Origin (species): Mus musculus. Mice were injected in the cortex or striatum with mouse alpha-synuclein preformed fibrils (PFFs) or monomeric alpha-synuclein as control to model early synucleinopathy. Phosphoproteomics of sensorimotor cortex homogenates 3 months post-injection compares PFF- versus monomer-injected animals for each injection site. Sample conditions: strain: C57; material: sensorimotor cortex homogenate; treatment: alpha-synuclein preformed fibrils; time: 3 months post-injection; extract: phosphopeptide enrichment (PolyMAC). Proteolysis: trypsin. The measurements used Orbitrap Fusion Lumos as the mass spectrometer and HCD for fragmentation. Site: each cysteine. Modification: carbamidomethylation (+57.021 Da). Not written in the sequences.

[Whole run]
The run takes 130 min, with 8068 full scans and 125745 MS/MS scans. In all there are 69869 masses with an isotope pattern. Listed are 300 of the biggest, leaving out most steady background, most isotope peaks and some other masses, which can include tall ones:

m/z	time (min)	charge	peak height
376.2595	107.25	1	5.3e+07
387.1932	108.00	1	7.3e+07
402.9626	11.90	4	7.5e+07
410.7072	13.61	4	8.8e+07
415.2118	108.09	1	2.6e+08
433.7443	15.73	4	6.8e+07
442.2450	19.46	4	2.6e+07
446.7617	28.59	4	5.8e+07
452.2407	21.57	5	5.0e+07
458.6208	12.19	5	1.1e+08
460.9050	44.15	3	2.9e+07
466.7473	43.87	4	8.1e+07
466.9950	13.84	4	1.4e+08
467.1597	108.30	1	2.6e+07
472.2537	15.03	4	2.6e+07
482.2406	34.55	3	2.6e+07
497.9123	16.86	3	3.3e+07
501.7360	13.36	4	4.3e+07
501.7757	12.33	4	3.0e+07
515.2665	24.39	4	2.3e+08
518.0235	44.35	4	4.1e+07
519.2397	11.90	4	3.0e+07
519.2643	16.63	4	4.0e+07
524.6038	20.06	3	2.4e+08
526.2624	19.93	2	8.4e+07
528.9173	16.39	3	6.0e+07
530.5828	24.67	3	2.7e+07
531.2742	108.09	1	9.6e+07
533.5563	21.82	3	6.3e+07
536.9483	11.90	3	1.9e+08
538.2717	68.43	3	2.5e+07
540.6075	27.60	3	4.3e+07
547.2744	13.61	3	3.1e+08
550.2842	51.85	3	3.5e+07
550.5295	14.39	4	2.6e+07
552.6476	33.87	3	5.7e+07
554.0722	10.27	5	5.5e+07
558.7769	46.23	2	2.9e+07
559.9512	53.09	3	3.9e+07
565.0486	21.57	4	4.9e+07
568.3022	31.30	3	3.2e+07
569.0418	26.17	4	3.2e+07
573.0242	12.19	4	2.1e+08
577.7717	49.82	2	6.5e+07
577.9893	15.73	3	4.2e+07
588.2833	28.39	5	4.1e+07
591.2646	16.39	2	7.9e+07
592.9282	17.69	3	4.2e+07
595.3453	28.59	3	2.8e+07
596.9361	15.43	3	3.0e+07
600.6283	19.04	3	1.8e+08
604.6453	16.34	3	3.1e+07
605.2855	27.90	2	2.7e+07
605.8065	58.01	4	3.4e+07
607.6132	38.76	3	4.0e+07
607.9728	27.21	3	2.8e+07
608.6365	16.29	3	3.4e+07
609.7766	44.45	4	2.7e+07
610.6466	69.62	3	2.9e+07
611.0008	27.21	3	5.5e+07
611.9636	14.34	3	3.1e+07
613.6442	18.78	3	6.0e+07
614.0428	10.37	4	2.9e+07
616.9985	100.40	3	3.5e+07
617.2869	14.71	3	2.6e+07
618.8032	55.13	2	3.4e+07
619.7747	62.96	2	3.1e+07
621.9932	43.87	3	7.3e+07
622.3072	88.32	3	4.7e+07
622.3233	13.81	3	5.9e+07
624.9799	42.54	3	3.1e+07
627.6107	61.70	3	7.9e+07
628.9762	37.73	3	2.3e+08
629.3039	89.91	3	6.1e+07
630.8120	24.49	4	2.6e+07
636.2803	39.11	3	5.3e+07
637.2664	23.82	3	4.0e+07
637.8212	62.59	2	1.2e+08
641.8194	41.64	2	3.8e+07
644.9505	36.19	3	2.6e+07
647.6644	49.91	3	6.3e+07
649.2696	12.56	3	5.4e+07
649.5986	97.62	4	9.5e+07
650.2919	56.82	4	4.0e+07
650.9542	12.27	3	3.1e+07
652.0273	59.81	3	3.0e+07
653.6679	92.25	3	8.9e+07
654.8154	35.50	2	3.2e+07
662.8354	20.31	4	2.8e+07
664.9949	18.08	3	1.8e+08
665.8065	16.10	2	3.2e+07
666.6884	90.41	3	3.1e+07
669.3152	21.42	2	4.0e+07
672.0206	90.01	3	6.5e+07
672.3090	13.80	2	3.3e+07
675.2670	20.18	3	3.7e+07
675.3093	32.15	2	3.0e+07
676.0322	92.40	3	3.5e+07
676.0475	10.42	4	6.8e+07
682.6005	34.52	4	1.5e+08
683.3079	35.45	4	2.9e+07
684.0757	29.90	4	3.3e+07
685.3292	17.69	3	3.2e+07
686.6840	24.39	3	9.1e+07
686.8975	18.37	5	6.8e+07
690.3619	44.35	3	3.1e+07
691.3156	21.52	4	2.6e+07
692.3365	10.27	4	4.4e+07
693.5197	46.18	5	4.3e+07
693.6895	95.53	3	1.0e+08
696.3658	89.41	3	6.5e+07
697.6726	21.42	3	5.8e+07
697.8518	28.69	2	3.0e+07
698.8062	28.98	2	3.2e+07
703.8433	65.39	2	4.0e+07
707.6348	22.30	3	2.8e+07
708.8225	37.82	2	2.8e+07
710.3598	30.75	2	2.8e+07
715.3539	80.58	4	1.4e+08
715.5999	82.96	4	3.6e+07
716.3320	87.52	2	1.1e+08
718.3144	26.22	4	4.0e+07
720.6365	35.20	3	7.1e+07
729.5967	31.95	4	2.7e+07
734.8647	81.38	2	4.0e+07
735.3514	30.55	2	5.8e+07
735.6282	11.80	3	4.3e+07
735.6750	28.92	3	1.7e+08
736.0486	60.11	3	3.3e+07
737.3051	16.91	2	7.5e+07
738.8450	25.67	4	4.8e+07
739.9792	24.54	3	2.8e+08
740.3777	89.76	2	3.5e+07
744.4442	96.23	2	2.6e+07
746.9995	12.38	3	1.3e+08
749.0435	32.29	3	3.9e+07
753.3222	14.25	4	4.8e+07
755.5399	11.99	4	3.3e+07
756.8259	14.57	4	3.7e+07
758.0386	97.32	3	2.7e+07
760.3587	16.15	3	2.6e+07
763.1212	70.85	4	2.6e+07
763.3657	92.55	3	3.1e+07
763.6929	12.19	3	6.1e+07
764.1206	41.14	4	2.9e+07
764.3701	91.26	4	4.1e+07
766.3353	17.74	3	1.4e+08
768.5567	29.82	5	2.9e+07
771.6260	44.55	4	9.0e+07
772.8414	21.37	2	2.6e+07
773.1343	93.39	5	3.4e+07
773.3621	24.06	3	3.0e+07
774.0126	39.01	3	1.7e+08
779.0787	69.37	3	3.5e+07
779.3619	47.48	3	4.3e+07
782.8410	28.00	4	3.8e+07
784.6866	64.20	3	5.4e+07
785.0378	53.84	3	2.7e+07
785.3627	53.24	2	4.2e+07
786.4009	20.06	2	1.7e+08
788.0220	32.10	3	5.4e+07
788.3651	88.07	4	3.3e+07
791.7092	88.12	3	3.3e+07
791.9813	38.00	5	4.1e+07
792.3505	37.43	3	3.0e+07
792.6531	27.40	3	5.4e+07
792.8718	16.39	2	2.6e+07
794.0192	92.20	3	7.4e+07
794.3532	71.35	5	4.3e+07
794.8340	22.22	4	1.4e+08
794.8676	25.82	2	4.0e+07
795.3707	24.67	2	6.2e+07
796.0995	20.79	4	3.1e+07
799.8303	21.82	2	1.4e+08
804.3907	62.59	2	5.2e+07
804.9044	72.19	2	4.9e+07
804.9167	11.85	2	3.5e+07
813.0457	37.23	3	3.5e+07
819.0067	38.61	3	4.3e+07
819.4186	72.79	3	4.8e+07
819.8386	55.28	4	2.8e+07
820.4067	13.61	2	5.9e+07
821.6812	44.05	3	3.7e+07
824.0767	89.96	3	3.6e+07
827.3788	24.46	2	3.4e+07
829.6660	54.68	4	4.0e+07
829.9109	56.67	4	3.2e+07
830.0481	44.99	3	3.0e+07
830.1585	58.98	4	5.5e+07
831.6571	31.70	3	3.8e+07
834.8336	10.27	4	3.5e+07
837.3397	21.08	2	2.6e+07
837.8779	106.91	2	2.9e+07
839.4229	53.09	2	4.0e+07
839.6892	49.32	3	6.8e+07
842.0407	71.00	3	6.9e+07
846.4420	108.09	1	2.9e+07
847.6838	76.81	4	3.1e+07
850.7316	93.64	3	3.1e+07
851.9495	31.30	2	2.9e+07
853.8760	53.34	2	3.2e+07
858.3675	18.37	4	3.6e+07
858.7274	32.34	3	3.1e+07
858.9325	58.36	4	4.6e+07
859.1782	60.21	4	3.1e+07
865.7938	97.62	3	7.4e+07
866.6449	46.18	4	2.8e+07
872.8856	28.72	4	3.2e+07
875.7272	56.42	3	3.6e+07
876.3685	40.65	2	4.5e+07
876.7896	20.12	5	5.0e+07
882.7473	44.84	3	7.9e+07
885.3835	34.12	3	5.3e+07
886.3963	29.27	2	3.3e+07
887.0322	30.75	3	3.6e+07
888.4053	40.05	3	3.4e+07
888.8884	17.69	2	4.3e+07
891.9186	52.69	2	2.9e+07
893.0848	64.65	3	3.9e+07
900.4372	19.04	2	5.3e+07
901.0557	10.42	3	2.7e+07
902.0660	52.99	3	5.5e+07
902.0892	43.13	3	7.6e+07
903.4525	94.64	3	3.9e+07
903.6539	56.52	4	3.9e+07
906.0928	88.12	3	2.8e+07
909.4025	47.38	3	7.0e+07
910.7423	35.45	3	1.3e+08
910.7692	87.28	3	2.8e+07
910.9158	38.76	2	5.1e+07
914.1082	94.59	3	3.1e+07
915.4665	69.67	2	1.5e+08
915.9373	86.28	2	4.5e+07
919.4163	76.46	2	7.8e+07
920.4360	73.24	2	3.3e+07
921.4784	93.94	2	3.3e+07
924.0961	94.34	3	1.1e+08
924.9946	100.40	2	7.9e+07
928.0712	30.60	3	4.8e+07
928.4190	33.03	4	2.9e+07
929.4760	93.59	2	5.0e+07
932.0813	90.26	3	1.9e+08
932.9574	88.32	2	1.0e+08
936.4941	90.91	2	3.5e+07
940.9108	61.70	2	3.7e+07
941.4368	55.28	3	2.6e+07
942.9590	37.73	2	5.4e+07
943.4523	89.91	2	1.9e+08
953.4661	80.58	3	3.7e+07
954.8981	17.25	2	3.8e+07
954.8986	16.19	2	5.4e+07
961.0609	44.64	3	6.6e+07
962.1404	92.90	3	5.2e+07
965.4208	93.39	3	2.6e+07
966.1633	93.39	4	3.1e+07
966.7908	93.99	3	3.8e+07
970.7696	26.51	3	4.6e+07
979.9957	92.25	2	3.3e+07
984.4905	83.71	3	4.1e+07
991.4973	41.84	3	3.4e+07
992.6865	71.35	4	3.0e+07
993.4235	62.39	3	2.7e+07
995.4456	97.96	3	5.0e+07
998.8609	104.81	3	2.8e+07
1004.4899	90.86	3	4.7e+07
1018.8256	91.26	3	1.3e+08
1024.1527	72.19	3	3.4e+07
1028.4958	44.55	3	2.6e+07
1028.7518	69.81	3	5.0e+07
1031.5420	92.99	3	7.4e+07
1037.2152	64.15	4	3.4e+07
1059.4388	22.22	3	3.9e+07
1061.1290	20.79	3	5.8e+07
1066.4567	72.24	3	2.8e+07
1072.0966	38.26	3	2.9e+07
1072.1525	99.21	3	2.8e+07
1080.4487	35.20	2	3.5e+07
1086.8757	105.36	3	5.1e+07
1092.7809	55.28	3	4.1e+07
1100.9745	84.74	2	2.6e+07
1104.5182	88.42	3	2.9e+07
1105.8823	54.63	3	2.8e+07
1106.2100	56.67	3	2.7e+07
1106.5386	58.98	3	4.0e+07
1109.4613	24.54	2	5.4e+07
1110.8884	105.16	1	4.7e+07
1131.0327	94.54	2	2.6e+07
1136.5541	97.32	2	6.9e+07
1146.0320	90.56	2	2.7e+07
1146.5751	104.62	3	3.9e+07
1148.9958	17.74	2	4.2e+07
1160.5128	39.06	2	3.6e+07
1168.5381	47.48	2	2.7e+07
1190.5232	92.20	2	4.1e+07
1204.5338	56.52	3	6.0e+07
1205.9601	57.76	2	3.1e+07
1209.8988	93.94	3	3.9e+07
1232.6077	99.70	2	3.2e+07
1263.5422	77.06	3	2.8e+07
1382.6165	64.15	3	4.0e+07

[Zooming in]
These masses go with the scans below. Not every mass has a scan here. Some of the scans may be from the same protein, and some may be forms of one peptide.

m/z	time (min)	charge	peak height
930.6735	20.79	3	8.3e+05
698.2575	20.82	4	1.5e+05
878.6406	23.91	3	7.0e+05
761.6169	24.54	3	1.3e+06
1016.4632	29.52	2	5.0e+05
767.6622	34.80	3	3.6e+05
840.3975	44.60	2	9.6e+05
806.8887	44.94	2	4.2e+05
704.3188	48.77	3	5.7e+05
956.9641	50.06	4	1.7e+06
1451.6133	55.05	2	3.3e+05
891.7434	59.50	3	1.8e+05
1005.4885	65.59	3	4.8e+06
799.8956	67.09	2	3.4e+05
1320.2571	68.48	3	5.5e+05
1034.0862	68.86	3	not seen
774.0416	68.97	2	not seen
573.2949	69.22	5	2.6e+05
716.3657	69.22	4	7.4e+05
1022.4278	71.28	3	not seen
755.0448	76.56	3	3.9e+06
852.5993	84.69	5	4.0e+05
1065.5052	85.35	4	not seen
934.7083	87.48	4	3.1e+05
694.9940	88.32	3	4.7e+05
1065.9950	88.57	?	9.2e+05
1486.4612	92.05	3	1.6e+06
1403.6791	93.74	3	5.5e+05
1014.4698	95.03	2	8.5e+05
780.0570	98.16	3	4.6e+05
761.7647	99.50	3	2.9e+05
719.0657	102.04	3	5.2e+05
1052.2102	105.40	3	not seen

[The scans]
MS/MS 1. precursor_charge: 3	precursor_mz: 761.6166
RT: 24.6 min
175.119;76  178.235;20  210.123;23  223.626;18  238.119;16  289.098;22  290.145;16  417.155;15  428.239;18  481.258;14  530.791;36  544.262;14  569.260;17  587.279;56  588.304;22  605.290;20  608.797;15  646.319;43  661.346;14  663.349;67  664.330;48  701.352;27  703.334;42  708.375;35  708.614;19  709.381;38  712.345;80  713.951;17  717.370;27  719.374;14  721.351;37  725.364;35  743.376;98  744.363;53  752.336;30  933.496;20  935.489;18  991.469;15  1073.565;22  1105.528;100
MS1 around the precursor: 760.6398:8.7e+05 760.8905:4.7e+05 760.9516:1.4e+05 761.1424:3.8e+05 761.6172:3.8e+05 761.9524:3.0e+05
Top hit: unassigned

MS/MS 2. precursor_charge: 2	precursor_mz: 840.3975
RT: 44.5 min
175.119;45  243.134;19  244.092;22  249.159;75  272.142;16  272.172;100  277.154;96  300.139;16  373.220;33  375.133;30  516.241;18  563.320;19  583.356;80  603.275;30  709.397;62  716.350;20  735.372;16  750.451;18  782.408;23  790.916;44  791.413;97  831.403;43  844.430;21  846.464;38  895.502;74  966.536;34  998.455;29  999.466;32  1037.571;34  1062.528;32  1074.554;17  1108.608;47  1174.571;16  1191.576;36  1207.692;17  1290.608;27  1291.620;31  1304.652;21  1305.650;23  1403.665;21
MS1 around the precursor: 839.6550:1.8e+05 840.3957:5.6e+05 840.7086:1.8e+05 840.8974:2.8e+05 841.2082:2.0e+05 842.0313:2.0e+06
Top hit: S[Phospho]SSMVAAAPSLVNTHK
Estimated probability: 0.70
Lower-ranked matches: SSS[Phospho]MVAAAPSLVNTHK (0.15); SS[Phospho]SMVAAAPSLVNTHK (0.05); IYLES[Phospho]EHGSPLTPR isolated at M+1 (0.05)
Explained peaks for the first candidate: 791.413 = prec-H3PO4++ | 895.502 = y8+ | 1108.608 = y11+ | 966.536 = y9+ | 1037.571 = y10+ | 375.133 = b4-H3PO4+ | 244.092 = b3-H3PO4+ | 1207.692 = y12+

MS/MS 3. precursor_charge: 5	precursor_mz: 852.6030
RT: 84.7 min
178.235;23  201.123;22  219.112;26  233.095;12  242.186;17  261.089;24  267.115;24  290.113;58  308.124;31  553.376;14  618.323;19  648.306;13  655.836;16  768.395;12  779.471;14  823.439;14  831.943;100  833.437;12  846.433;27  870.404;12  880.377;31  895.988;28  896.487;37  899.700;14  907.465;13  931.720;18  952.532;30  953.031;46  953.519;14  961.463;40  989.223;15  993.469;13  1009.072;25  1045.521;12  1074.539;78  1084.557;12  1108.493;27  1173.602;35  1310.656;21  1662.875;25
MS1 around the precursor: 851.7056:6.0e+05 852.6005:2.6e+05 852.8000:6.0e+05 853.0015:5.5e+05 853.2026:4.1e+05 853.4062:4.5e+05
Top hit: GSYMEVEDNRS[Phospho]QVET[Phospho]EDLILKPGVVHVIDIDRGEEK
Estimated probability: 0.60
Lower-ranked matches: GS[Phospho]YMEVEDNRS[Phospho]QVETEDLILKPGVVHVIDIDRGEEK (0.20); GS[Phospho]YMEVEDNRSQVET[Phospho]EDLILKPGVVHVIDIDRGEEK (0.10)
Localization is not certain.
Explained peaks for the first candidate: 831.943 = y15++ | 1074.539 = y9+ | 290.113 = b3-H2O+ | 953.031 = y17++ M+1 | 961.463 = y8+ | 896.487 = y16++ M+1 | 1173.602 = y10+ | 308.124 = b3+ | 952.532 = y17++ | 895.988 = y16++ | 846.433 = y7+ | 1662.875 = y15+ | 1009.072 = y18++ | 261.089 = internal ME | 1310.656 = y11+ | 618.323 = y5+ | 242.186 = internal LK | 655.836 = y11++ | 823.439 = y15-NH3++ | 233.095 = internal ME-CO

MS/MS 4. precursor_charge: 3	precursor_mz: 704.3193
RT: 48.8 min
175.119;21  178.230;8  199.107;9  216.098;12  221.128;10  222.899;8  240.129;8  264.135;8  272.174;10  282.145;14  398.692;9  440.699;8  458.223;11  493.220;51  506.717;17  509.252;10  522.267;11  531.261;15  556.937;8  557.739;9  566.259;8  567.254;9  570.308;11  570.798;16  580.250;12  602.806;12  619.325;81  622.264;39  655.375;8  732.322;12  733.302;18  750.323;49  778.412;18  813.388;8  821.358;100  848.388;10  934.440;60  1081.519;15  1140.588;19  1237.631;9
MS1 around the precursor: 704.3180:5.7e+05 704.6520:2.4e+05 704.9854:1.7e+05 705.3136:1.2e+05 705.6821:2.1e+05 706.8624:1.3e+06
Top hit: RKTS[Phospho]DFNTFLAQEGCTR
Estimated probability: 0.60
Lower-ranked matches: RKT[Phospho]SDFNTFLAQEGCTR (0.30); RKTSDFNT[Phospho]FLAQEGCTR (0.05)
Localization is not certain.
Explained peaks for the first candidate: 821.358 = y7+ | 934.440 = y8+ | 493.220 = y4+ | 750.323 = y6+ | 622.264 = y5+ | 175.119 = y1+ | 733.302 = y6-NH3+ | 506.717 = b8-H2O++ | 1081.519 = y9+ | 732.322 = y6-H2O+ | 216.098 = internal NT | 580.250 = b9-H2O++ | 570.308 = b5-H3PO4+

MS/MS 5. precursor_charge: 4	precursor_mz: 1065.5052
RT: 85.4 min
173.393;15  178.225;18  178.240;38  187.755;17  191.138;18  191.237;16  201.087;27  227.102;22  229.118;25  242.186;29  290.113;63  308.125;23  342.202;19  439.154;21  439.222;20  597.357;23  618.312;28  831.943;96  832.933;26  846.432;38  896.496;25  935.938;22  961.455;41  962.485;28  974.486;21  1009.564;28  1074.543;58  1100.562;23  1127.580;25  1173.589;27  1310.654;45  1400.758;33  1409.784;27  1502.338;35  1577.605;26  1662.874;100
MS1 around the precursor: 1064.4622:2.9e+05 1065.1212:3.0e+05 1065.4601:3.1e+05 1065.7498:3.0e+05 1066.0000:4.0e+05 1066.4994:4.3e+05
Top hit: GSYMEVEDNRS[Phospho]QVET[Phospho]EDLILKPGVVHVIDIDRGEEK
Estimated probability: 0.45
Lower-ranked matches: GS[Phospho]YMEVEDNRS[Phospho]QVETEDLILKPGVVHVIDIDRGEEK (0.10); GS[Phospho]YMEVEDNRSQVET[Phospho]EDLILKPGVVHVIDIDRGEEK (0.05)
Localization is not certain.
Explained peaks for the first candidate: 1662.874 = y15+ | 831.943 = y15++ | 290.113 = b3-H2O+ | 1074.543 = y9+ | 1310.654 = y11+ | 961.455 = y8+ | 846.432 = y7+ | 242.186 = internal LK | 618.312 = y5+ | 1173.589 = y10+ | 229.118 = internal EV | 308.125 = b3+ | 342.202 = internal DLI

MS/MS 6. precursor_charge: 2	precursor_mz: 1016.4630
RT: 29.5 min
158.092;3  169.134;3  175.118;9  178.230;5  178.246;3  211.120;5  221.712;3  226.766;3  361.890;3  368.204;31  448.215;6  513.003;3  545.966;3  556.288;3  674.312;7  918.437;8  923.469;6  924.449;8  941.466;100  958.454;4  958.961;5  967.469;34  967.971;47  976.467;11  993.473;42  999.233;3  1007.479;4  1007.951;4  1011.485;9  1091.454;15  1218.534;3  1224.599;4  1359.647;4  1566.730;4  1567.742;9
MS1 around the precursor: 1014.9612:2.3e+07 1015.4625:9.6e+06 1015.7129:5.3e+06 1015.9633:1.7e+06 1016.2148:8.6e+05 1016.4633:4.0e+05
Top hit: ARAS[Phospho]PSASPADPGLPEGSER
Estimated probability: 0.85
Explained peaks: 941.466 = y9+ | 967.971 = prec-H3PO4++ M+1 | 993.473 = b11-H3PO4+ | 967.469 = prec-H3PO4++ | 368.204 = b4-H3PO4+ | 1091.454 = b11+ | 175.118 = y1+ | 924.449 = y9-NH3+ | 674.312 = y6+ | 448.215 = y4+ | 923.469 = y9-H2O+ | 211.120 = b2-NH3+ | 1566.730 = y16+ | 1224.599 = y12+ | 1007.951 = prec-NH3++ | 158.092 = y1-NH3+

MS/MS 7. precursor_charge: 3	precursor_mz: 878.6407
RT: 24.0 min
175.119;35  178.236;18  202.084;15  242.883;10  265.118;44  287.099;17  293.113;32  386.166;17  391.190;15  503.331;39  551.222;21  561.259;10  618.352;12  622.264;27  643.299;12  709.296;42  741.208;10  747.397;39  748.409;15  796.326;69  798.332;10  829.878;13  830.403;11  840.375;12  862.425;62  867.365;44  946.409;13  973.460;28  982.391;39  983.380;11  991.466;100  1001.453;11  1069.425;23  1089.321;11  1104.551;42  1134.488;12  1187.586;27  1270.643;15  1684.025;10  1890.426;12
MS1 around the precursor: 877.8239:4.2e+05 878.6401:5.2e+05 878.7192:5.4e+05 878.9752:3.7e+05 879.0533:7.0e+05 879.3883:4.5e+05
Top hit: YES[Phospho]YGMHSDDDANSDASSACSER
Estimated probability: 0.55
Lower-ranked matches: YESYGMHS[Phospho]DDDANSDASSACSER (0.25); YESY[Phospho]GMHSDDDANSDASSACSER (0.10)
Localization is not certain.
Explained peaks for the first candidate: 796.326 = y7+ | 867.365 = y8+ | 265.118 = a2+ | 709.296 = y6+ | 982.391 = y9+ | 175.119 = y1+ | 293.113 = b2+ | 622.264 = y5+ | 1069.425 = y10+ | 551.222 = y4+ | 391.190 = y3+

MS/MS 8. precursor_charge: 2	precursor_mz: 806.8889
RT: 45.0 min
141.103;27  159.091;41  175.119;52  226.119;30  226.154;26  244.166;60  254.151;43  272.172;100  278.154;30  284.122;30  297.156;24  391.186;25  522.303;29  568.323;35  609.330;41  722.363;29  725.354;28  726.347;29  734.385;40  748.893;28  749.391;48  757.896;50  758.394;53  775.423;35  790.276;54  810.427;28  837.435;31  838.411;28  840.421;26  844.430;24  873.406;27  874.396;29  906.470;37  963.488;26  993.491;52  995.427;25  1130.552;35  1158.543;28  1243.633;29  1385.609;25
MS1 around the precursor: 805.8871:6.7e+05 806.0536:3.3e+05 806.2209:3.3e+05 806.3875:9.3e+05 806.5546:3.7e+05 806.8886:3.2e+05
Top hit: ASLLHSMPLHSS[Phospho]PR
Estimated probability: 0.85
Lower-ranked matches: ASLLHSMPLHS[Phospho]SPR (0.10)
Localization is not certain.
Explained peaks for the first candidate: 272.172 = y2+ | 244.166 = a3+ | 758.394 = prec-H3PO4++ M+1 | 175.119 = y1+ | 993.491 = y9-H3PO4+ | 757.896 = prec-H3PO4++ | 254.151 = b3-H2O+ | 609.330 = b6+ | 906.470 = y8-H3PO4+ | 775.423 = y7-H3PO4+ | 1130.552 = y10-H3PO4+ | 837.435 = b8+ | 522.303 = b5+ | 722.363 = b7-H2O+ | 1243.633 = b12-H3PO4+ | 873.406 = y7+

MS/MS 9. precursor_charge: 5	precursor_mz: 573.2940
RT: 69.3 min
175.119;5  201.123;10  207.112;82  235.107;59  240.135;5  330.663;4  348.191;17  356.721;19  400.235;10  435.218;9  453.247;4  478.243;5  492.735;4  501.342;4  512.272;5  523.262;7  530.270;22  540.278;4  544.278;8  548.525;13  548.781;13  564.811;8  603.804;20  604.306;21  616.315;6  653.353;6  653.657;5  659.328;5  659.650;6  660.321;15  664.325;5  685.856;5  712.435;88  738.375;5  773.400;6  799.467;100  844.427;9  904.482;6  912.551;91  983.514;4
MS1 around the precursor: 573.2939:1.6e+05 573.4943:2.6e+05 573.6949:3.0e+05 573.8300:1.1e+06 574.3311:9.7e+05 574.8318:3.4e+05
Top hit: EKQQELVQKEESTVFSQAIHYANR
Estimated probability: 0.90
Explained peaks: 530.270 = y9++ | 604.306 = y10++ M+1 | 603.804 = y10++ | 660.321 = y5+ | 523.262 = y4+ | 773.400 = y6+ | 175.119 = y1+ | 240.135 = b2-H2O+ | 478.243 = y8-NH3++ | 738.375 = b6-H2O+ | 330.663 = y5++ | 983.514 = b8+
Probably mixed in: SFLSPNQILK (2+), giving 235.107 = b2+ | 348.191 = b3+ | 501.342 = y4+ | 712.435 = y6+ | 799.467 = y7+ | 912.551 = y8+

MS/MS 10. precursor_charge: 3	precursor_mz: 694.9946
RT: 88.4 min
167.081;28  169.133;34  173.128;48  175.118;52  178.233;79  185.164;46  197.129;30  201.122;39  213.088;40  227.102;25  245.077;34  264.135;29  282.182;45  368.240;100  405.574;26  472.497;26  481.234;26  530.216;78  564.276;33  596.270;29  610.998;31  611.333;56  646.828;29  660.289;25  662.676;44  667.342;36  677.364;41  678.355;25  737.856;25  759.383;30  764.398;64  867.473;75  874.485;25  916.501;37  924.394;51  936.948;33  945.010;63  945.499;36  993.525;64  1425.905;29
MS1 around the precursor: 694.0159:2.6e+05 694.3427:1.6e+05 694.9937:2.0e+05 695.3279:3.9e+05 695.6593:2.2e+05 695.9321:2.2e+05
Top hit: RRTTDFS[Phospho]DFLSIVGCTK
Estimated probability: 0.35
Lower-ranked matches: RRTT[Phospho]DFSDFLSIVGCTK (0.30); RRT[Phospho]TDFSDFLSIVGCTK (0.20)
Localization is not certain.
Explained peaks for the first candidate: 530.216 = b8++ | 764.398 = y7+ | 677.364 = y6+ | 564.276 = y5+ | 759.383 = b6-H2O+ | 481.234 = b8-H3PO4++ | 660.289 = b10++

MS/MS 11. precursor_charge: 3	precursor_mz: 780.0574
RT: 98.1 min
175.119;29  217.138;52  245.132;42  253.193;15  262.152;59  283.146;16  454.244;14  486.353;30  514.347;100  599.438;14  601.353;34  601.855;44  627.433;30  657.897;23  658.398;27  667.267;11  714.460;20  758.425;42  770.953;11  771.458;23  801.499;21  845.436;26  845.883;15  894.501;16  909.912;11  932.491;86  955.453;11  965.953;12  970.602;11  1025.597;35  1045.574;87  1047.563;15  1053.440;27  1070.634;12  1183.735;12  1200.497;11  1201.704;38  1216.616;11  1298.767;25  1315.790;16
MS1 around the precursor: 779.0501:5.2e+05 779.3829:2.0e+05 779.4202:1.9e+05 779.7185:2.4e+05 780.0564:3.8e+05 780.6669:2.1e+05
Top hit: RDS[Phospho]LDLASDFLPPIKETDLL
Estimated probability: 0.40
Lower-ranked matches: RDSLDLAS[Phospho]DFLPPIKETDLL (0.20)
Localization is not certain.
Explained peaks for the first candidate: 1025.597 = y9+ | 1053.440 = b9+ | 454.244 = b4-H3PO4+ | 955.453 = b9-H3PO4+ | 1200.497 = b10+

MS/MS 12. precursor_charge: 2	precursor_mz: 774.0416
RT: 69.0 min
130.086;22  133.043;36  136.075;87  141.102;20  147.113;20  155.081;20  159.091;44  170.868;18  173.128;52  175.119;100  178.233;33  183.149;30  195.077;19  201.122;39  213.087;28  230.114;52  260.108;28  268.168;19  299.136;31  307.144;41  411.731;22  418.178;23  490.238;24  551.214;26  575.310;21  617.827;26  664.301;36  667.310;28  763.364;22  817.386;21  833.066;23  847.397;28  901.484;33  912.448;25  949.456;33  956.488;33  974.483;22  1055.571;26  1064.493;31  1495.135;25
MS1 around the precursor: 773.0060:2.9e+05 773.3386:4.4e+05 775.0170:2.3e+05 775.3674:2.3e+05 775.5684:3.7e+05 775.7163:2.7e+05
Top hit: no peptide assigned

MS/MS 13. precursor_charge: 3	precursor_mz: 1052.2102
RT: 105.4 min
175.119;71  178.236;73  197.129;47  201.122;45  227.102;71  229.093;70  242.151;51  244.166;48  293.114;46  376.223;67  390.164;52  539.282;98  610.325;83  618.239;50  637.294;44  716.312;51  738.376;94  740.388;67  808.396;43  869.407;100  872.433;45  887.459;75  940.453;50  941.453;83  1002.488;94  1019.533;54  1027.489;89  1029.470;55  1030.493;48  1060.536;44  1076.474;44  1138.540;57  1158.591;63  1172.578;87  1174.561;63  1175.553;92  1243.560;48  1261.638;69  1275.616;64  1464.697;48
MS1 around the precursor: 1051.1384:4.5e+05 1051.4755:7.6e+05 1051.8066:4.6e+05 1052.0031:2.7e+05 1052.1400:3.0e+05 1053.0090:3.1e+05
Top hit: RTLSSSTKASIEIDSLYEGIDFYTSITR isolated at M+1
Estimated probability: 0.90
Explained peaks: 1002.488 = y8+ | 1172.578 = y10+ | 887.459 = y7+ | 175.119 = y1+ | 1261.638 = y22++ | 740.388 = y6+ | 1138.540 = y20-NH3++ | 1019.533 = b10+ | 1464.697 = y12+

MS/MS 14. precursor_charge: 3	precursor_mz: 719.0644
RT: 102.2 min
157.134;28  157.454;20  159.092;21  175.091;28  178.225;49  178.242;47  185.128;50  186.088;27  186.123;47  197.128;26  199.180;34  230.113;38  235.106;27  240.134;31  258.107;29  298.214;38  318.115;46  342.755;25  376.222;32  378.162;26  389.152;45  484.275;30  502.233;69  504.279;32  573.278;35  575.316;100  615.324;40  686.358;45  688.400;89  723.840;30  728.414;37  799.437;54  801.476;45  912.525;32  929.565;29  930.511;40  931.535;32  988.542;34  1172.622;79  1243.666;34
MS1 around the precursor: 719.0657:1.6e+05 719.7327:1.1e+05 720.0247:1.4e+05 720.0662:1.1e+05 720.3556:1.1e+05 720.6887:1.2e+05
Top hit: MADAIILAIAGGQELLAQTQK
Estimated probability: 0.99
Explained peaks: 575.316 = y5+ | 688.400 = y6+ | 1172.622 = y11+ | 502.233 = b5+ | 799.437 = b8+ | 185.128 = internal AI | 318.115 = b3+ | 389.152 = b4+ | 801.476 = y7+ | 615.324 = b6+ | 930.511 = y8+ | 298.214 = internal AII | 230.113 = internal QT | 728.414 = b7+ | 1243.666 = y12+ | 376.222 = y3+ | 912.525 = b9+ | 504.279 = y4+ | 484.275 = internal QELL | 258.107 = internal QE | 157.134 = internal AI-CO | 175.091 = a2+ | 186.088 = internal GQ

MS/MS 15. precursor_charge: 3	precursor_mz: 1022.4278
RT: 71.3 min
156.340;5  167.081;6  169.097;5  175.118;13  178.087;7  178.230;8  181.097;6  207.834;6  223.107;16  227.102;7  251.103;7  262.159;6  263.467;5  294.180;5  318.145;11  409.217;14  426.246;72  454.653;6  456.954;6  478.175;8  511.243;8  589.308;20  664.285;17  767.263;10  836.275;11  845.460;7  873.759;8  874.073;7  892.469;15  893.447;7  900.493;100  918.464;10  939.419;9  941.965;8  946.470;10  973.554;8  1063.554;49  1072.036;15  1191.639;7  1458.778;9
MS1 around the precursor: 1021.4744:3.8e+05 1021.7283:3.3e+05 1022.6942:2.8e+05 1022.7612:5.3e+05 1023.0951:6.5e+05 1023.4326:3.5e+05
Top hit: YSPGYCSSDS[Phospho]PLDS[Phospho]PTKYPTLYPPGR
Estimated probability: 0.45
Lower-ranked matches: YSPGYCS[Phospho]SDSPLDS[Phospho]PTKYPTLYPPGR (0.10); YSPGYCSS[Phospho]DSPLDS[Phospho]PTKYPTLYPPGR (0.10); YS[Phospho]PGYCSSDSPLDS[Phospho]PTKYPTLYPPGR (0.05)
Localization is not certain.
Explained peaks for the first candidate: 900.493 = y8+ | 426.246 = y4+ | 1063.554 = y9+ | 589.308 = y5+ | 223.107 = a2+ | 892.469 = y16-H3PO4++ | 409.217 = y4-NH3+ | 175.118 = y1+ | 318.145 = internal PGY | 1458.778 = y13-H3PO4+ | 478.175 = internal PGYC | 1191.639 = y10+ | 251.103 = b2+

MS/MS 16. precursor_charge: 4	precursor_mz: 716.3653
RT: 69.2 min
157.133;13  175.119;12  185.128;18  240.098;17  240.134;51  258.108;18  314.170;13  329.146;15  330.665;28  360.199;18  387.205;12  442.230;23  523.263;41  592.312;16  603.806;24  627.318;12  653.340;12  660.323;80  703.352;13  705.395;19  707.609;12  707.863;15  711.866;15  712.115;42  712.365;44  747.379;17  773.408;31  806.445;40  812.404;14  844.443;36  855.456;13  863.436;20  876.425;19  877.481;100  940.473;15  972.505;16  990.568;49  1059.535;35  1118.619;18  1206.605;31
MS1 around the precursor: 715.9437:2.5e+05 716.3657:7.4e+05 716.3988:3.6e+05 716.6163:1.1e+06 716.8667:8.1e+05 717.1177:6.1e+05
Same neutral mass as scan 9, in a different charge state and at about the same time. Recurring here: that scan's y1+, y4+, y5+, y5++, y6+ and y10++.
Top hit: EKQQELVQKEESTVFSQAIHYANR
Estimated probability: 0.99
Explained peaks: 660.323 = y5+ | 240.134 = b2-H2O+ | 712.365 = prec-NH3++++ M+1 | 712.115 = prec-NH3++++ | 523.263 = y4+ | 844.443 = y7+ | 1059.535 = y9+ | 773.408 = y6+ | 1206.605 = y10+ | 330.665 = y5++ | 603.806 = y10++ | 876.425 = y15++ | 258.108 = internal QE | 360.199 = y3+ | 240.098 = internal QE-H2O | 747.379 = y13++ | 972.505 = y8+ | 940.473 = y16++ | 711.866 = prec-H2O++++ | 855.456 = b7+ | 175.119 = y1+ | 387.205 = y6++ | 627.318 = y16+++ | 653.340 = y11++
Probably mixed in: LAEQIATLCATLK (2+), giving 185.128 = b2+ | 314.170 = b3+ | 442.230 = b4+ | 592.312 = y5+ | 705.395 = y6+ | 806.445 = y7+ | 877.481 = y8+ | 990.568 = y9+ | 1118.619 = y10+

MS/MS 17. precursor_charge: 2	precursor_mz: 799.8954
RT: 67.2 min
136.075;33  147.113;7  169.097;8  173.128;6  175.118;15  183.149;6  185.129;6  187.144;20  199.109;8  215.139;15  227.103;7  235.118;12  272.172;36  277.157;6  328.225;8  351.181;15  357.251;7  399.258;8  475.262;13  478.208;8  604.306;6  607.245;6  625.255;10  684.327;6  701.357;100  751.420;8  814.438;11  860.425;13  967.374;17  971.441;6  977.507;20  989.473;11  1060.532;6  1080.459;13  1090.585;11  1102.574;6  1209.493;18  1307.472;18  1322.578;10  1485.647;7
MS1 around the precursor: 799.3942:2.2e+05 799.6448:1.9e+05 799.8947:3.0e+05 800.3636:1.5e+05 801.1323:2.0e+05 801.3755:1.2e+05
Top hit: TILALEYSS[Phospho]PATPR
Estimated probability: 0.50
Lower-ranked matches: TILALEYS[Phospho]SPATPR (0.25); TILALEYSSPAT[Phospho]PR (0.20)
Localization is not certain.
Explained peaks for the first candidate: 272.172 = y2+ | 136.075 = immonium Y | 187.144 = a2+ | 215.139 = b2+ | 175.118 = y1+ | 860.425 = y8-H3PO4+ | 989.473 = y9-H3PO4+ | 399.258 = b4+ | 328.225 = b3+

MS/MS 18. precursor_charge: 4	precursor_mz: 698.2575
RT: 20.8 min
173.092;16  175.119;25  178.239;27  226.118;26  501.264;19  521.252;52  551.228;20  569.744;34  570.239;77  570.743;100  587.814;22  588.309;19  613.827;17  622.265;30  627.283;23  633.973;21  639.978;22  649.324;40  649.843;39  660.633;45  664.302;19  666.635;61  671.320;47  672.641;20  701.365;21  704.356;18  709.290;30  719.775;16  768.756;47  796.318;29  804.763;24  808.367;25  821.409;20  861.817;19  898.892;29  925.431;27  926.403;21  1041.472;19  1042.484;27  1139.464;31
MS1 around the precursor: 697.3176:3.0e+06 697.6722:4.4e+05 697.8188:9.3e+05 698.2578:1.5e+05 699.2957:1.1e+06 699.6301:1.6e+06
Top hit: RYESY[Phospho]GMHSDDDANSDASSACSER
Estimated probability: 0.35
Lower-ranked matches: RY[Phospho]ESYGMHSDDDANSDASSACSER (0.20); RYES[Phospho]YGMHSDDDANSDASSACSER (0.20); RYESYGMHS[Phospho]DDDANSDASSACSER (0.10)
Localization is not certain.
Explained peaks for the first candidate: 768.756 = b12++ | 622.265 = y5+ | 709.290 = y6+ | 796.318 = y7+ | 175.119 = y1+ | 551.228 = y4+

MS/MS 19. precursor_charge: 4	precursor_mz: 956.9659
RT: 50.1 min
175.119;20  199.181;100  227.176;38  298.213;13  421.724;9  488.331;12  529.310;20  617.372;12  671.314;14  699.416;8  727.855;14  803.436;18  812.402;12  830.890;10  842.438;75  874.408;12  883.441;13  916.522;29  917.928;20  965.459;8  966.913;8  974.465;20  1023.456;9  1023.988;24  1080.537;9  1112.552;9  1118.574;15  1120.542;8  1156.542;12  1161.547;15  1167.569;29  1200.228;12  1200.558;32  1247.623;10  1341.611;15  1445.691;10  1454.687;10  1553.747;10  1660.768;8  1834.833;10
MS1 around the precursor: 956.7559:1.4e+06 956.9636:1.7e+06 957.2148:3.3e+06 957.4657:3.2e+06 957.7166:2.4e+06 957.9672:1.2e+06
Top hit: LIAASSRPNQAGSEGQLVLSSSQS[Phospho]EESDLGEEGKKR
Estimated probability: 0.60
Lower-ranked matches: LIAASSRPNQAGSEGQLVLSSS[Phospho]QSEESDLGEEGKKR (0.25)
Localization is not certain.
Explained peaks for the first candidate: 199.181 = a2+ | 227.176 = b2+ | 1200.558 = y34+++ M+1 | 916.522 = y8+ | 175.119 = y1+ | 974.465 = y18-H3PO4++ | 917.928 = y17-H3PO4++ | 803.436 = y7+ | 1118.574 = y10+ | 298.213 = b3+ | 617.372 = y5+ | 1200.228 = y34+++ | 488.331 = y4+ | 874.408 = y16-H3PO4++ | 1834.833 = y17-H3PO4+ | 830.890 = y15-H3PO4++ | 1445.691 = y13-H3PO4+ | 1247.623 = y11+ | 1023.456 = y18++ | 1080.537 = y20-H3PO4++ | 699.416 = b7+ | 966.913 = y17++ | 1660.768 = y15-H3PO4+

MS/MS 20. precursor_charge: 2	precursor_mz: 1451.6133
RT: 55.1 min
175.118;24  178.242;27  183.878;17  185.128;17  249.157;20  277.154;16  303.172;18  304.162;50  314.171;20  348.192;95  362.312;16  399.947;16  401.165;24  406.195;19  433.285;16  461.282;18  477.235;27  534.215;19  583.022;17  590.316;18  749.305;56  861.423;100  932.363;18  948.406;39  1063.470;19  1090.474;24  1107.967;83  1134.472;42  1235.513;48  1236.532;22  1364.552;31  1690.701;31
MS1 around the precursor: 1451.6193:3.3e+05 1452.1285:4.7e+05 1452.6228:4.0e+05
Top hit: ALYLEPSDGVS[Phospho]PTQETGEAQSQDDER
Estimated probability: 0.80
Lower-ranked matches: ALYLEPS[Phospho]DGVSPTQETGEAQSQDDER (0.15)
Localization is not certain.
Explained peaks for the first candidate: 348.192 = b3+ | 1107.967 = y21-H3PO4++ | 749.305 = y6+ | 304.162 = y2+ | 1235.513 = y11+ | 1134.472 = y10+ | 948.406 = y8+ | 1364.552 = y12+ | 1690.701 = y15+ | 175.118 = y1+ | 534.215 = y4+ | 406.195 = internal YLE | 590.316 = b5+ | 461.282 = b4+ | 185.128 = b2+ | 277.154 = internal LY

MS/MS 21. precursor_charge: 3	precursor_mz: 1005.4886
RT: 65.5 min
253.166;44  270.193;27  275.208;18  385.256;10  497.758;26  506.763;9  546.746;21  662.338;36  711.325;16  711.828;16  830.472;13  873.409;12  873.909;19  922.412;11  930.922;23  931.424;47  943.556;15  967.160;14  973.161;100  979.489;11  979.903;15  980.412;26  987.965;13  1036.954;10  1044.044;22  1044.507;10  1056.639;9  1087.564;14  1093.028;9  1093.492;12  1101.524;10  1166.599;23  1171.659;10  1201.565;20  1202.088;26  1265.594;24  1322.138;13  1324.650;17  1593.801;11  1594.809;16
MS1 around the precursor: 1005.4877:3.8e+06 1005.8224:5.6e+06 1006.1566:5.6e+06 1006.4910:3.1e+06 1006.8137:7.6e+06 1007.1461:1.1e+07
Top hit: LRPSRS[Phospho]AEDLTDGSYDDILNAEQLKK
Estimated probability: 0.45
Lower-ranked matches: LRPS[Phospho]RSAEDLTDGSYDDILNAEQLKK (0.40)
Localization is not certain.
Explained peaks for the first candidate: 931.424 = b17-H3PO4++ M+1 | 253.166 = b2-NH3+ | 662.338 = b12-H3PO4++ | 270.193 = b2+ | 980.412 = b17++ M+1 | 497.758 = b9-H3PO4++ | 930.922 = b17-H3PO4++ | 546.746 = b9++ | 873.909 = b16-H3PO4++ M+1 | 275.208 = y2+ | 711.828 = b12++ M+1 | 1594.809 = y14+ M+1 | 711.325 = b12++ | 943.556 = y8+ | 979.903 = b17++ | 830.472 = y7+ | 873.409 = b16-H3PO4++ | 1593.801 = y14+ | 1171.659 = y10+ | 1056.639 = y9+

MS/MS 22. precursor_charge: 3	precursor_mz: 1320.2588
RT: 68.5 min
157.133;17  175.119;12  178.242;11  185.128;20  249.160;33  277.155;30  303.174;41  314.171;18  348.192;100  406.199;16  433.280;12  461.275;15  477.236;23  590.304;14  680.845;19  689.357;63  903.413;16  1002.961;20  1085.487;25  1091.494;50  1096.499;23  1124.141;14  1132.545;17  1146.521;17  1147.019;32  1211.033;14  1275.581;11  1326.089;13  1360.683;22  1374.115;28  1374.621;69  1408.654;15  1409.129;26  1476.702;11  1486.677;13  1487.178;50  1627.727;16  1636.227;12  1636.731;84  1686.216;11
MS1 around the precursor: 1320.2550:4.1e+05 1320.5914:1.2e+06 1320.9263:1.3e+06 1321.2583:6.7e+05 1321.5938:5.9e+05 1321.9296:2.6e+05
Top hit: ALYLEPSDGVS[Phospho]PTQETGEAQSQDDERSALDVASEQR
Estimated probability: 0.85
Explained peaks: 348.192 = b3+ | 1374.621 = y25++ M+1 | 689.357 = y6+ | 303.174 = y2+ | 249.160 = internal LY-CO | 1147.019 = y21++ M+1 | 277.155 = internal LY | 1374.115 = y25++ | 1360.683 = y12+ | 185.128 = b2+ | 1002.961 = y18++ | 680.845 = y12++ | 157.133 = a2+ | 1146.521 = y21++ | 406.199 = internal YLE | 903.413 = y16++ | 461.275 = b4+ | 1211.033 = y22++ | 1486.677 = y28-H3PO4++ | 433.280 = a4+ | 175.119 = y1+ | 1636.227 = b31-H3PO4++

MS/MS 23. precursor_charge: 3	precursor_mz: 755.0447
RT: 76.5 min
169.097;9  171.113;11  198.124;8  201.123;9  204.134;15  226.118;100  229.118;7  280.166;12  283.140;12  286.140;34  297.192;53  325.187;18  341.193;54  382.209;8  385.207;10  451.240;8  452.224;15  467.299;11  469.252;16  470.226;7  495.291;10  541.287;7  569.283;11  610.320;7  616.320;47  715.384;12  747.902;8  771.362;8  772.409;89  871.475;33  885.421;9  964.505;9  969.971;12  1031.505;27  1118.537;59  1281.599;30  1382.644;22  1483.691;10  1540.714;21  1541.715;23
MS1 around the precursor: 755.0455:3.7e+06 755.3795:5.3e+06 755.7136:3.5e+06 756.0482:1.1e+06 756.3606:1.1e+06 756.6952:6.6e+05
Top hit: GPAVGIDLGTTYSCVGVFQHGK
Estimated probability: 0.99
Explained peaks: 226.118 = b3+ | 772.409 = y7+ | 1118.537 = y10+ | 341.193 = y3+ | 297.192 = a4+ | 616.320 = y5+ | 286.140 = internal GID | 871.475 = y8+ | 1281.599 = y11+ | 1031.505 = y9+ | 1541.715 = y14+ M+1 | 1382.644 = y12+ | 1540.714 = y14+ | 325.187 = b4+ | 469.252 = y4+ | 204.134 = y2+ | 452.224 = y4-NH3+ | 715.384 = y6+ | 969.971 = y18++ | 467.299 = a6+ | 171.113 = internal AV | 1483.691 = y13+ | 495.291 = b6+ | 385.207 = internal VGID | 201.123 = internal ID-CO | 169.097 = internal PA | 964.505 = b11-H2O+ | 198.124 = a3+ | 382.209 = b5+ | 451.240 = y4-H2O+ | 229.118 = internal ID | 610.320 = b7+

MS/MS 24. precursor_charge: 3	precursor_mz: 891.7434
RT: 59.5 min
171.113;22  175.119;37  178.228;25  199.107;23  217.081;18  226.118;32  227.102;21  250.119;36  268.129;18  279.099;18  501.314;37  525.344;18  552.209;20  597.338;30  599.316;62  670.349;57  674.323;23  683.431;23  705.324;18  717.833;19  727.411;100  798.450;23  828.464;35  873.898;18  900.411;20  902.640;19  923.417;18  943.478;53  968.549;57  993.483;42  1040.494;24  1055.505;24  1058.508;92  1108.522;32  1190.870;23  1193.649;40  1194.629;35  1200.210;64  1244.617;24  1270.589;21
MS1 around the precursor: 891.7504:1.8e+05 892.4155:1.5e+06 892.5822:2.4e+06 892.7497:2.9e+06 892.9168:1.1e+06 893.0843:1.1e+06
Top hit: T[Phospho]QAQHSSPGEMASSPQGLDNPALLR isolated at M+1
Estimated probability: 0.60
Lower-ranked matches: TQAQHSS[Phospho]PGEMASSPQGLDNPALLR isolated at M+1 (0.20); TQAQHS[Phospho]SPGEMASSPQGLDNPALLR isolated at M+1 (0.10)
Localization is not certain.
Explained peaks for the first candidate: 968.549 = y9+ | 1193.649 = y11+ | 175.119 = y1+ | 597.338 = y11++ | 798.450 = y7+ | 683.431 = y6+ | 552.209 = b10++

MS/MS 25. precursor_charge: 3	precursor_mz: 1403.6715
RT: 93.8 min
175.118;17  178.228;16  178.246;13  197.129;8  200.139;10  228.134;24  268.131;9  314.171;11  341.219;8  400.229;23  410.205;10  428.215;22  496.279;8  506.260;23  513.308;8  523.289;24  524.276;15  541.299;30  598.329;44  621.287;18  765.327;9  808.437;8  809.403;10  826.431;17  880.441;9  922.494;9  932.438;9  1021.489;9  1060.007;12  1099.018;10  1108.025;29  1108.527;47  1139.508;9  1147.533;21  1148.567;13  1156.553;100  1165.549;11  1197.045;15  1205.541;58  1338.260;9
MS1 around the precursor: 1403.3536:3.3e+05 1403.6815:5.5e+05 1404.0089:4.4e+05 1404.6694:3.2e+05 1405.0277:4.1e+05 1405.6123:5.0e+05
Top hit: EALNIIGDISTSTVSTPVPPPVDDTWLQNTSGHS[Phospho]PTPQR isolated at M+1
Estimated probability: 0.85
Explained peaks: 1156.553 = y21-H3PO4++ | 1205.541 = y21++ | 1108.527 = y20-H3PO4++ M+1 | 598.329 = y5+ | 541.299 = b5+ | 1108.025 = y20-H3PO4++ | 228.134 = internal LN | 523.289 = b5-H2O+ | 400.229 = y3+ | 506.260 = internal PPPVD | 428.215 = b4+ | 621.287 = internal PPPVDD | 175.118 = y1+ | 826.431 = b8+ | 1197.045 = y21-NH3++ | 524.276 = b5-NH3+ | 314.171 = b3+ | 809.403 = b8-NH3+ | 410.205 = b4-H2O+ | 200.139 = internal LN-CO | 765.327 = y6+ | 922.494 = b9-NH3+ | 197.129 = internal PV | 341.219 = internal LNI

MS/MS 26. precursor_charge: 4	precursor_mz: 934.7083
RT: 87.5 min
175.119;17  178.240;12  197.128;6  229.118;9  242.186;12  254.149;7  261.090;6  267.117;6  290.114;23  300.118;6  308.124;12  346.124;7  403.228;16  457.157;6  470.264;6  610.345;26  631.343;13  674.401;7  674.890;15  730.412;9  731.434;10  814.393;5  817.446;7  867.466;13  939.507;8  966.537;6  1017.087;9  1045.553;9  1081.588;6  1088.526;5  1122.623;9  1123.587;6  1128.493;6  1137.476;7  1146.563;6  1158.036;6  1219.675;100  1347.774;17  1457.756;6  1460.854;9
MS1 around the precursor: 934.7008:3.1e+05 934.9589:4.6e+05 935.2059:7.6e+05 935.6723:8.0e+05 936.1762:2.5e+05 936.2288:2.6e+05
Top hit: GSYMEVEDNRS[Phospho]QVETEDLILKPGVVHVIDIDR
Estimated probability: 0.55
Lower-ranked matches: GSYMEVEDNRSQVET[Phospho]EDLILKPGVVHVIDIDR (0.30); GS[Phospho]YMEVEDNRSQVETEDLILKPGVVHVIDIDR (0.05)
Localization is not certain.
Explained peaks for the first candidate: 1219.675 = y11+ | 610.345 = y11++ | 290.114 = b3-H2O+ | 175.119 = y1+ | 1347.774 = y12+ | 403.228 = y3+ | 867.466 = y7+ | 631.343 = y5+ | 242.186 = internal LK | 308.124 = b3+ | 229.118 = internal EV | 730.412 = y6+ | 1122.623 = y10+ | 1460.854 = y13+ | 346.124 = internal TED | 254.149 = internal PGV | 674.401 = y12++ | 261.090 = internal ME | 966.537 = y8+

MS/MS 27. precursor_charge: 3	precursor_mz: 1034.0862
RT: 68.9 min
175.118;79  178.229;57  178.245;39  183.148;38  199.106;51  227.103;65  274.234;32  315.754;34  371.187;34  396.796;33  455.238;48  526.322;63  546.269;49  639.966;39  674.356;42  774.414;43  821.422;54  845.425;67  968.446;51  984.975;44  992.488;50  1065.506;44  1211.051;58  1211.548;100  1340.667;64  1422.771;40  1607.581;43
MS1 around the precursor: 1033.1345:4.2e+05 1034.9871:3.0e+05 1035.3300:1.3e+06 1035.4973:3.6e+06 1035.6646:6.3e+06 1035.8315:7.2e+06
Top hit: unknown

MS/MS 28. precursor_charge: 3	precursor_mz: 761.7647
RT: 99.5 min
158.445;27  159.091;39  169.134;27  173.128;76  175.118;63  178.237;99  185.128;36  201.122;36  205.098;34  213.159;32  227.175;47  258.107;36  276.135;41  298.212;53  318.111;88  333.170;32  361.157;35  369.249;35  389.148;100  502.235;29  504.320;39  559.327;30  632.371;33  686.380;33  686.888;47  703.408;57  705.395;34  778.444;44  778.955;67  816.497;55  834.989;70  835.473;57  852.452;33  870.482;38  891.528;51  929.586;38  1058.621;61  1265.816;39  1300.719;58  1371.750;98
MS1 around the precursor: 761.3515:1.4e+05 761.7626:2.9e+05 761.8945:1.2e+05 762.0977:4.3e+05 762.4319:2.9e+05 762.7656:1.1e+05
Relative to scan 14, this peptide measures about 128.10 Da heavier. Shared peaks include that scan's b3+, b4+ and b5+. Shifted by that mass: scan 14's y3+ to 504.320 (y4+ here), y4+ to 632.371 (y5+ here), y5+ to 703.408 (y6+ here), y6+ to 816.497 (y7+ here), y7+ to 929.586 (y8+ here).
Top hit: MADAIILAIAGGQELLAQTQKK
Estimated probability: 0.99
Explained peaks: 389.148 = b4+ | 1371.750 = y13+ | 318.111 = b3+ | 834.989 = y16++ | 1058.621 = y9+ | 1300.719 = y12+ | 703.408 = y6+ | 816.497 = y7+ | 298.212 = internal AII | 891.528 = y17++ | 227.175 = internal II | 778.444 = y15++ | 504.320 = y4+ | 929.586 = y8+ | 258.107 = internal QE | 185.128 = internal AI | 361.157 = a4+ | 369.249 = internal LAIA | 686.380 = y13++ | 632.371 = y5+ | 502.235 = b5+

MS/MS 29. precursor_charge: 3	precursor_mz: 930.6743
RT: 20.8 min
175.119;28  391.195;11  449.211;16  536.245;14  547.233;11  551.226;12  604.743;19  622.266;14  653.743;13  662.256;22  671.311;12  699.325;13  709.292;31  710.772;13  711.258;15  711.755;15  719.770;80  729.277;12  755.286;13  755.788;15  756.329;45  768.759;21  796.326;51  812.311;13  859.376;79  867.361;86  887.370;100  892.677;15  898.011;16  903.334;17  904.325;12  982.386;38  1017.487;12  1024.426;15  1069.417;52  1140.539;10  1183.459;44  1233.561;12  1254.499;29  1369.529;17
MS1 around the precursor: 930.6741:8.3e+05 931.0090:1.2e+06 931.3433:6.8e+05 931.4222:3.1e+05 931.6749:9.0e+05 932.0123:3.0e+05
Top hit: RYESYGMHS[Phospho]DDDANSDASSACSER
Estimated probability: 0.99
Explained peaks: 887.370 = b7+ | 867.361 = y8+ | 719.770 = b12-H3PO4++ | 859.376 = a7+ | 1069.417 = y10+ | 796.326 = y7+ | 756.329 = b6+ | 1183.459 = y11+ | 982.386 = y9+ | 709.292 = y6+ | 1254.499 = y12+ | 175.119 = y1+ | 662.256 = b11-H3PO4++ | 768.759 = b12++ | 604.743 = b10-H3PO4++ | 1369.529 = y13+ | 903.334 = y17-H3PO4++ | 898.011 = prec-H3PO4+++ | 449.211 = b3+ | 755.788 = b13-H3PO4++ M+1 | 1024.426 = b8+ | 622.266 = y5+ | 536.245 = b4+ | 812.311 = b14-H3PO4++ | 755.286 = b13-H3PO4++ | 551.226 = y4+ | 391.195 = y3+ | 547.233 = b9-H3PO4++

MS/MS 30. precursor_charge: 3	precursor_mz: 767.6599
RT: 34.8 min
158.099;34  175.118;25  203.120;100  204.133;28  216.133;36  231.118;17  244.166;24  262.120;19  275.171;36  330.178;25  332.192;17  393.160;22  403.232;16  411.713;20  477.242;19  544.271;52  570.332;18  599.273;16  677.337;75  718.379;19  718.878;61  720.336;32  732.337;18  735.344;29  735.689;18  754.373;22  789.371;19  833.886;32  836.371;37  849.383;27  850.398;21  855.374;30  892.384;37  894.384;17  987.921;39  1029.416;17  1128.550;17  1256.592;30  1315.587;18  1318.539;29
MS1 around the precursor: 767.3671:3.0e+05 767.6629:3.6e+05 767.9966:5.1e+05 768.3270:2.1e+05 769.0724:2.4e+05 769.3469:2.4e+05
Top hit: SKNFMLESS[Phospho]PAHCSTPGDAGK
Estimated probability: 0.70
Lower-ranked matches: SKNFMLES[Phospho]SPAHCSTPGDAGK (0.15)
Localization is not certain.
Explained peaks for the first candidate: 544.271 = y6+ | 892.384 = y9+ | 216.133 = b2+ | 275.171 = y3+ | 204.133 = y2+ | 330.178 = b3+ | 393.160 = internal NFM | 850.398 = b7+ | 477.242 = b4+ | 599.273 = y12++

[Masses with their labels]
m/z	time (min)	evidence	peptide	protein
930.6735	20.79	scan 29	RYESYGMHS[Phospho]DDDANSDASSACSER	Clasp2
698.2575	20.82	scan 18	RYESY[Phospho]GMHSDDDANSDASSACSER (site uncertain)	Clasp2
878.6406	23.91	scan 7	YES[Phospho]YGMHSDDDANSDASSACSER (site uncertain)	Clasp2
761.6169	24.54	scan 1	unassigned	-
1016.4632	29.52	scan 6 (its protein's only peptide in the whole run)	ARAS[Phospho]PSASPADPGLPEGSER	Rgs20 (rests on one peptide)
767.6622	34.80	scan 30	SKNFMLESS[Phospho]PAHCSTPGDAGK (site uncertain)	Unc80
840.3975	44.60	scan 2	S[Phospho]SSMVAAAPSLVNTHK (site uncertain)	Unc80
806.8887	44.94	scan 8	ASLLHSMPLHSS[Phospho]PR (site uncertain)	Clasp2
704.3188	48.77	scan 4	RKTS[Phospho]DFNTFLAQEGCTR (site uncertain)	Chordc1
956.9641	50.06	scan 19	LIAASSRPNQAGSEGQLVLSSSQS[Phospho]EESDLGEEGKKR (site uncertain)	Appl1
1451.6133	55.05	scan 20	ALYLEPSDGVS[Phospho]PTQETGEAQSQDDER (site uncertain)	Sbf1
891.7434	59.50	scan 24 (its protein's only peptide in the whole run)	T[Phospho]QAQHSSPGEMASSPQGLDNPALLR isolated at M+1 (site uncertain)	Ddi2 (rests on one peptide)
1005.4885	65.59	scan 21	LRPSRS[Phospho]AEDLTDGSYDDILNAEQLKK (site uncertain)	Armc10
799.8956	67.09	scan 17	TILALEYSS[Phospho]PATPR (site uncertain)	Xkr7
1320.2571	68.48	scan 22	ALYLEPSDGVS[Phospho]PTQETGEAQSQDDERSALDVASEQR	Sbf1
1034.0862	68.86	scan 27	unassigned	-
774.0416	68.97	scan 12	unassigned	-
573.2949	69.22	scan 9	EKQQELVQKEESTVFSQAIHYANR	Sbf1
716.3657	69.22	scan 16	EKQQELVQKEESTVFSQAIHYANR	Sbf1
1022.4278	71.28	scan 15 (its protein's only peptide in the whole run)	YSPGYCSSDS[Phospho]PLDS[Phospho]PTKYPTLYPPGR (only a guess)	Daglb, if the peptide is right (rests on one peptide)
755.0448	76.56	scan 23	GPAVGIDLGTTYSCVGVFQHGK	Hspa8
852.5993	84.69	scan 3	GSYMEVEDNRS[Phospho]QVET[Phospho]EDLILKPGVVHVIDIDRGEEK (site uncertain)	Aqp4
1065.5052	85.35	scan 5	GSYMEVEDNRS[Phospho]QVET[Phospho]EDLILKPGVVHVIDIDRGEEK (only a guess)	Aqp4, if the peptide is right
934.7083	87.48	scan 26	GSYMEVEDNRS[Phospho]QVETEDLILKPGVVHVIDIDR (site uncertain)	Aqp4
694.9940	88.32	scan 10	RRTTDFS[Phospho]DFLSIVGCTK (site uncertain)	Chordc1
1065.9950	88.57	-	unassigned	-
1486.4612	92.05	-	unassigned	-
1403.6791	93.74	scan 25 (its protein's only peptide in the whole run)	EALNIIGDISTSTVSTPVPPPVDDTWLQNTSGHS[Phospho]PTPQR isolated at M+1	Dnm2 (rests on one peptide)
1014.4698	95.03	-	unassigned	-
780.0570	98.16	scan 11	RDS[Phospho]LDLASDFLPPIKETDLL (only a guess)	Aqp4, if the peptide is right
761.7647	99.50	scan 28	MADAIILAIAGGQELLAQTQKK	Sec31a
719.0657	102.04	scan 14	MADAIILAIAGGQELLAQTQK	Sec31a
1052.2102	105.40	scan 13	RTLSSSTKASIEIDSLYEGIDFYTSITR isolated at M+1	a variant or close relative of Hspa8

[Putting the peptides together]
- Scans 2 and 30: 2 peptides of Protein unc-80 homolog (Unc80, Q8BLN6). These scans cover residues 384-399 and 2827-2847 of its 3326 residues.
- Scans 3 and 26: 2 peptides of Aquaporin-4 (Aqp4, A0A5F8MQ17). These scans cover residues 253-288 of its 330 residues. Scans 5 and 11 may belong here too.
- Scans 4 and 10: 2 peptides of Cysteine and histidine-rich domain-containing protein 1 (Chordc1, Q9D1P4). These scans cover residues 45-61 and 197-213 of its 331 residues.
- Scans 7, 8, 18 and 29: 3 peptides of CLIP-associating protein 2 (Clasp2, Q8BRT1). These scans cover residues 606-629 and 994-1007 of its 1286 residues.
- Scans 9, 16, 20 and 22: 3 peptides of Myotubularin-related protein 5 (Sbf1, Q6ZPE2). These scans cover residues 696-731 and 740-763 of its 1867 residues.
- Scans 13 and 23: 2 peptides of Heat shock cognate 71 kDa protein (Hspa8, P63017) or of its close relatives.
- Scans 14 and 28: 2 peptides of Protein transport protein Sec31A (Sec31a, Q3UPL0). These scans cover residues 594-615 of its 1230 residues.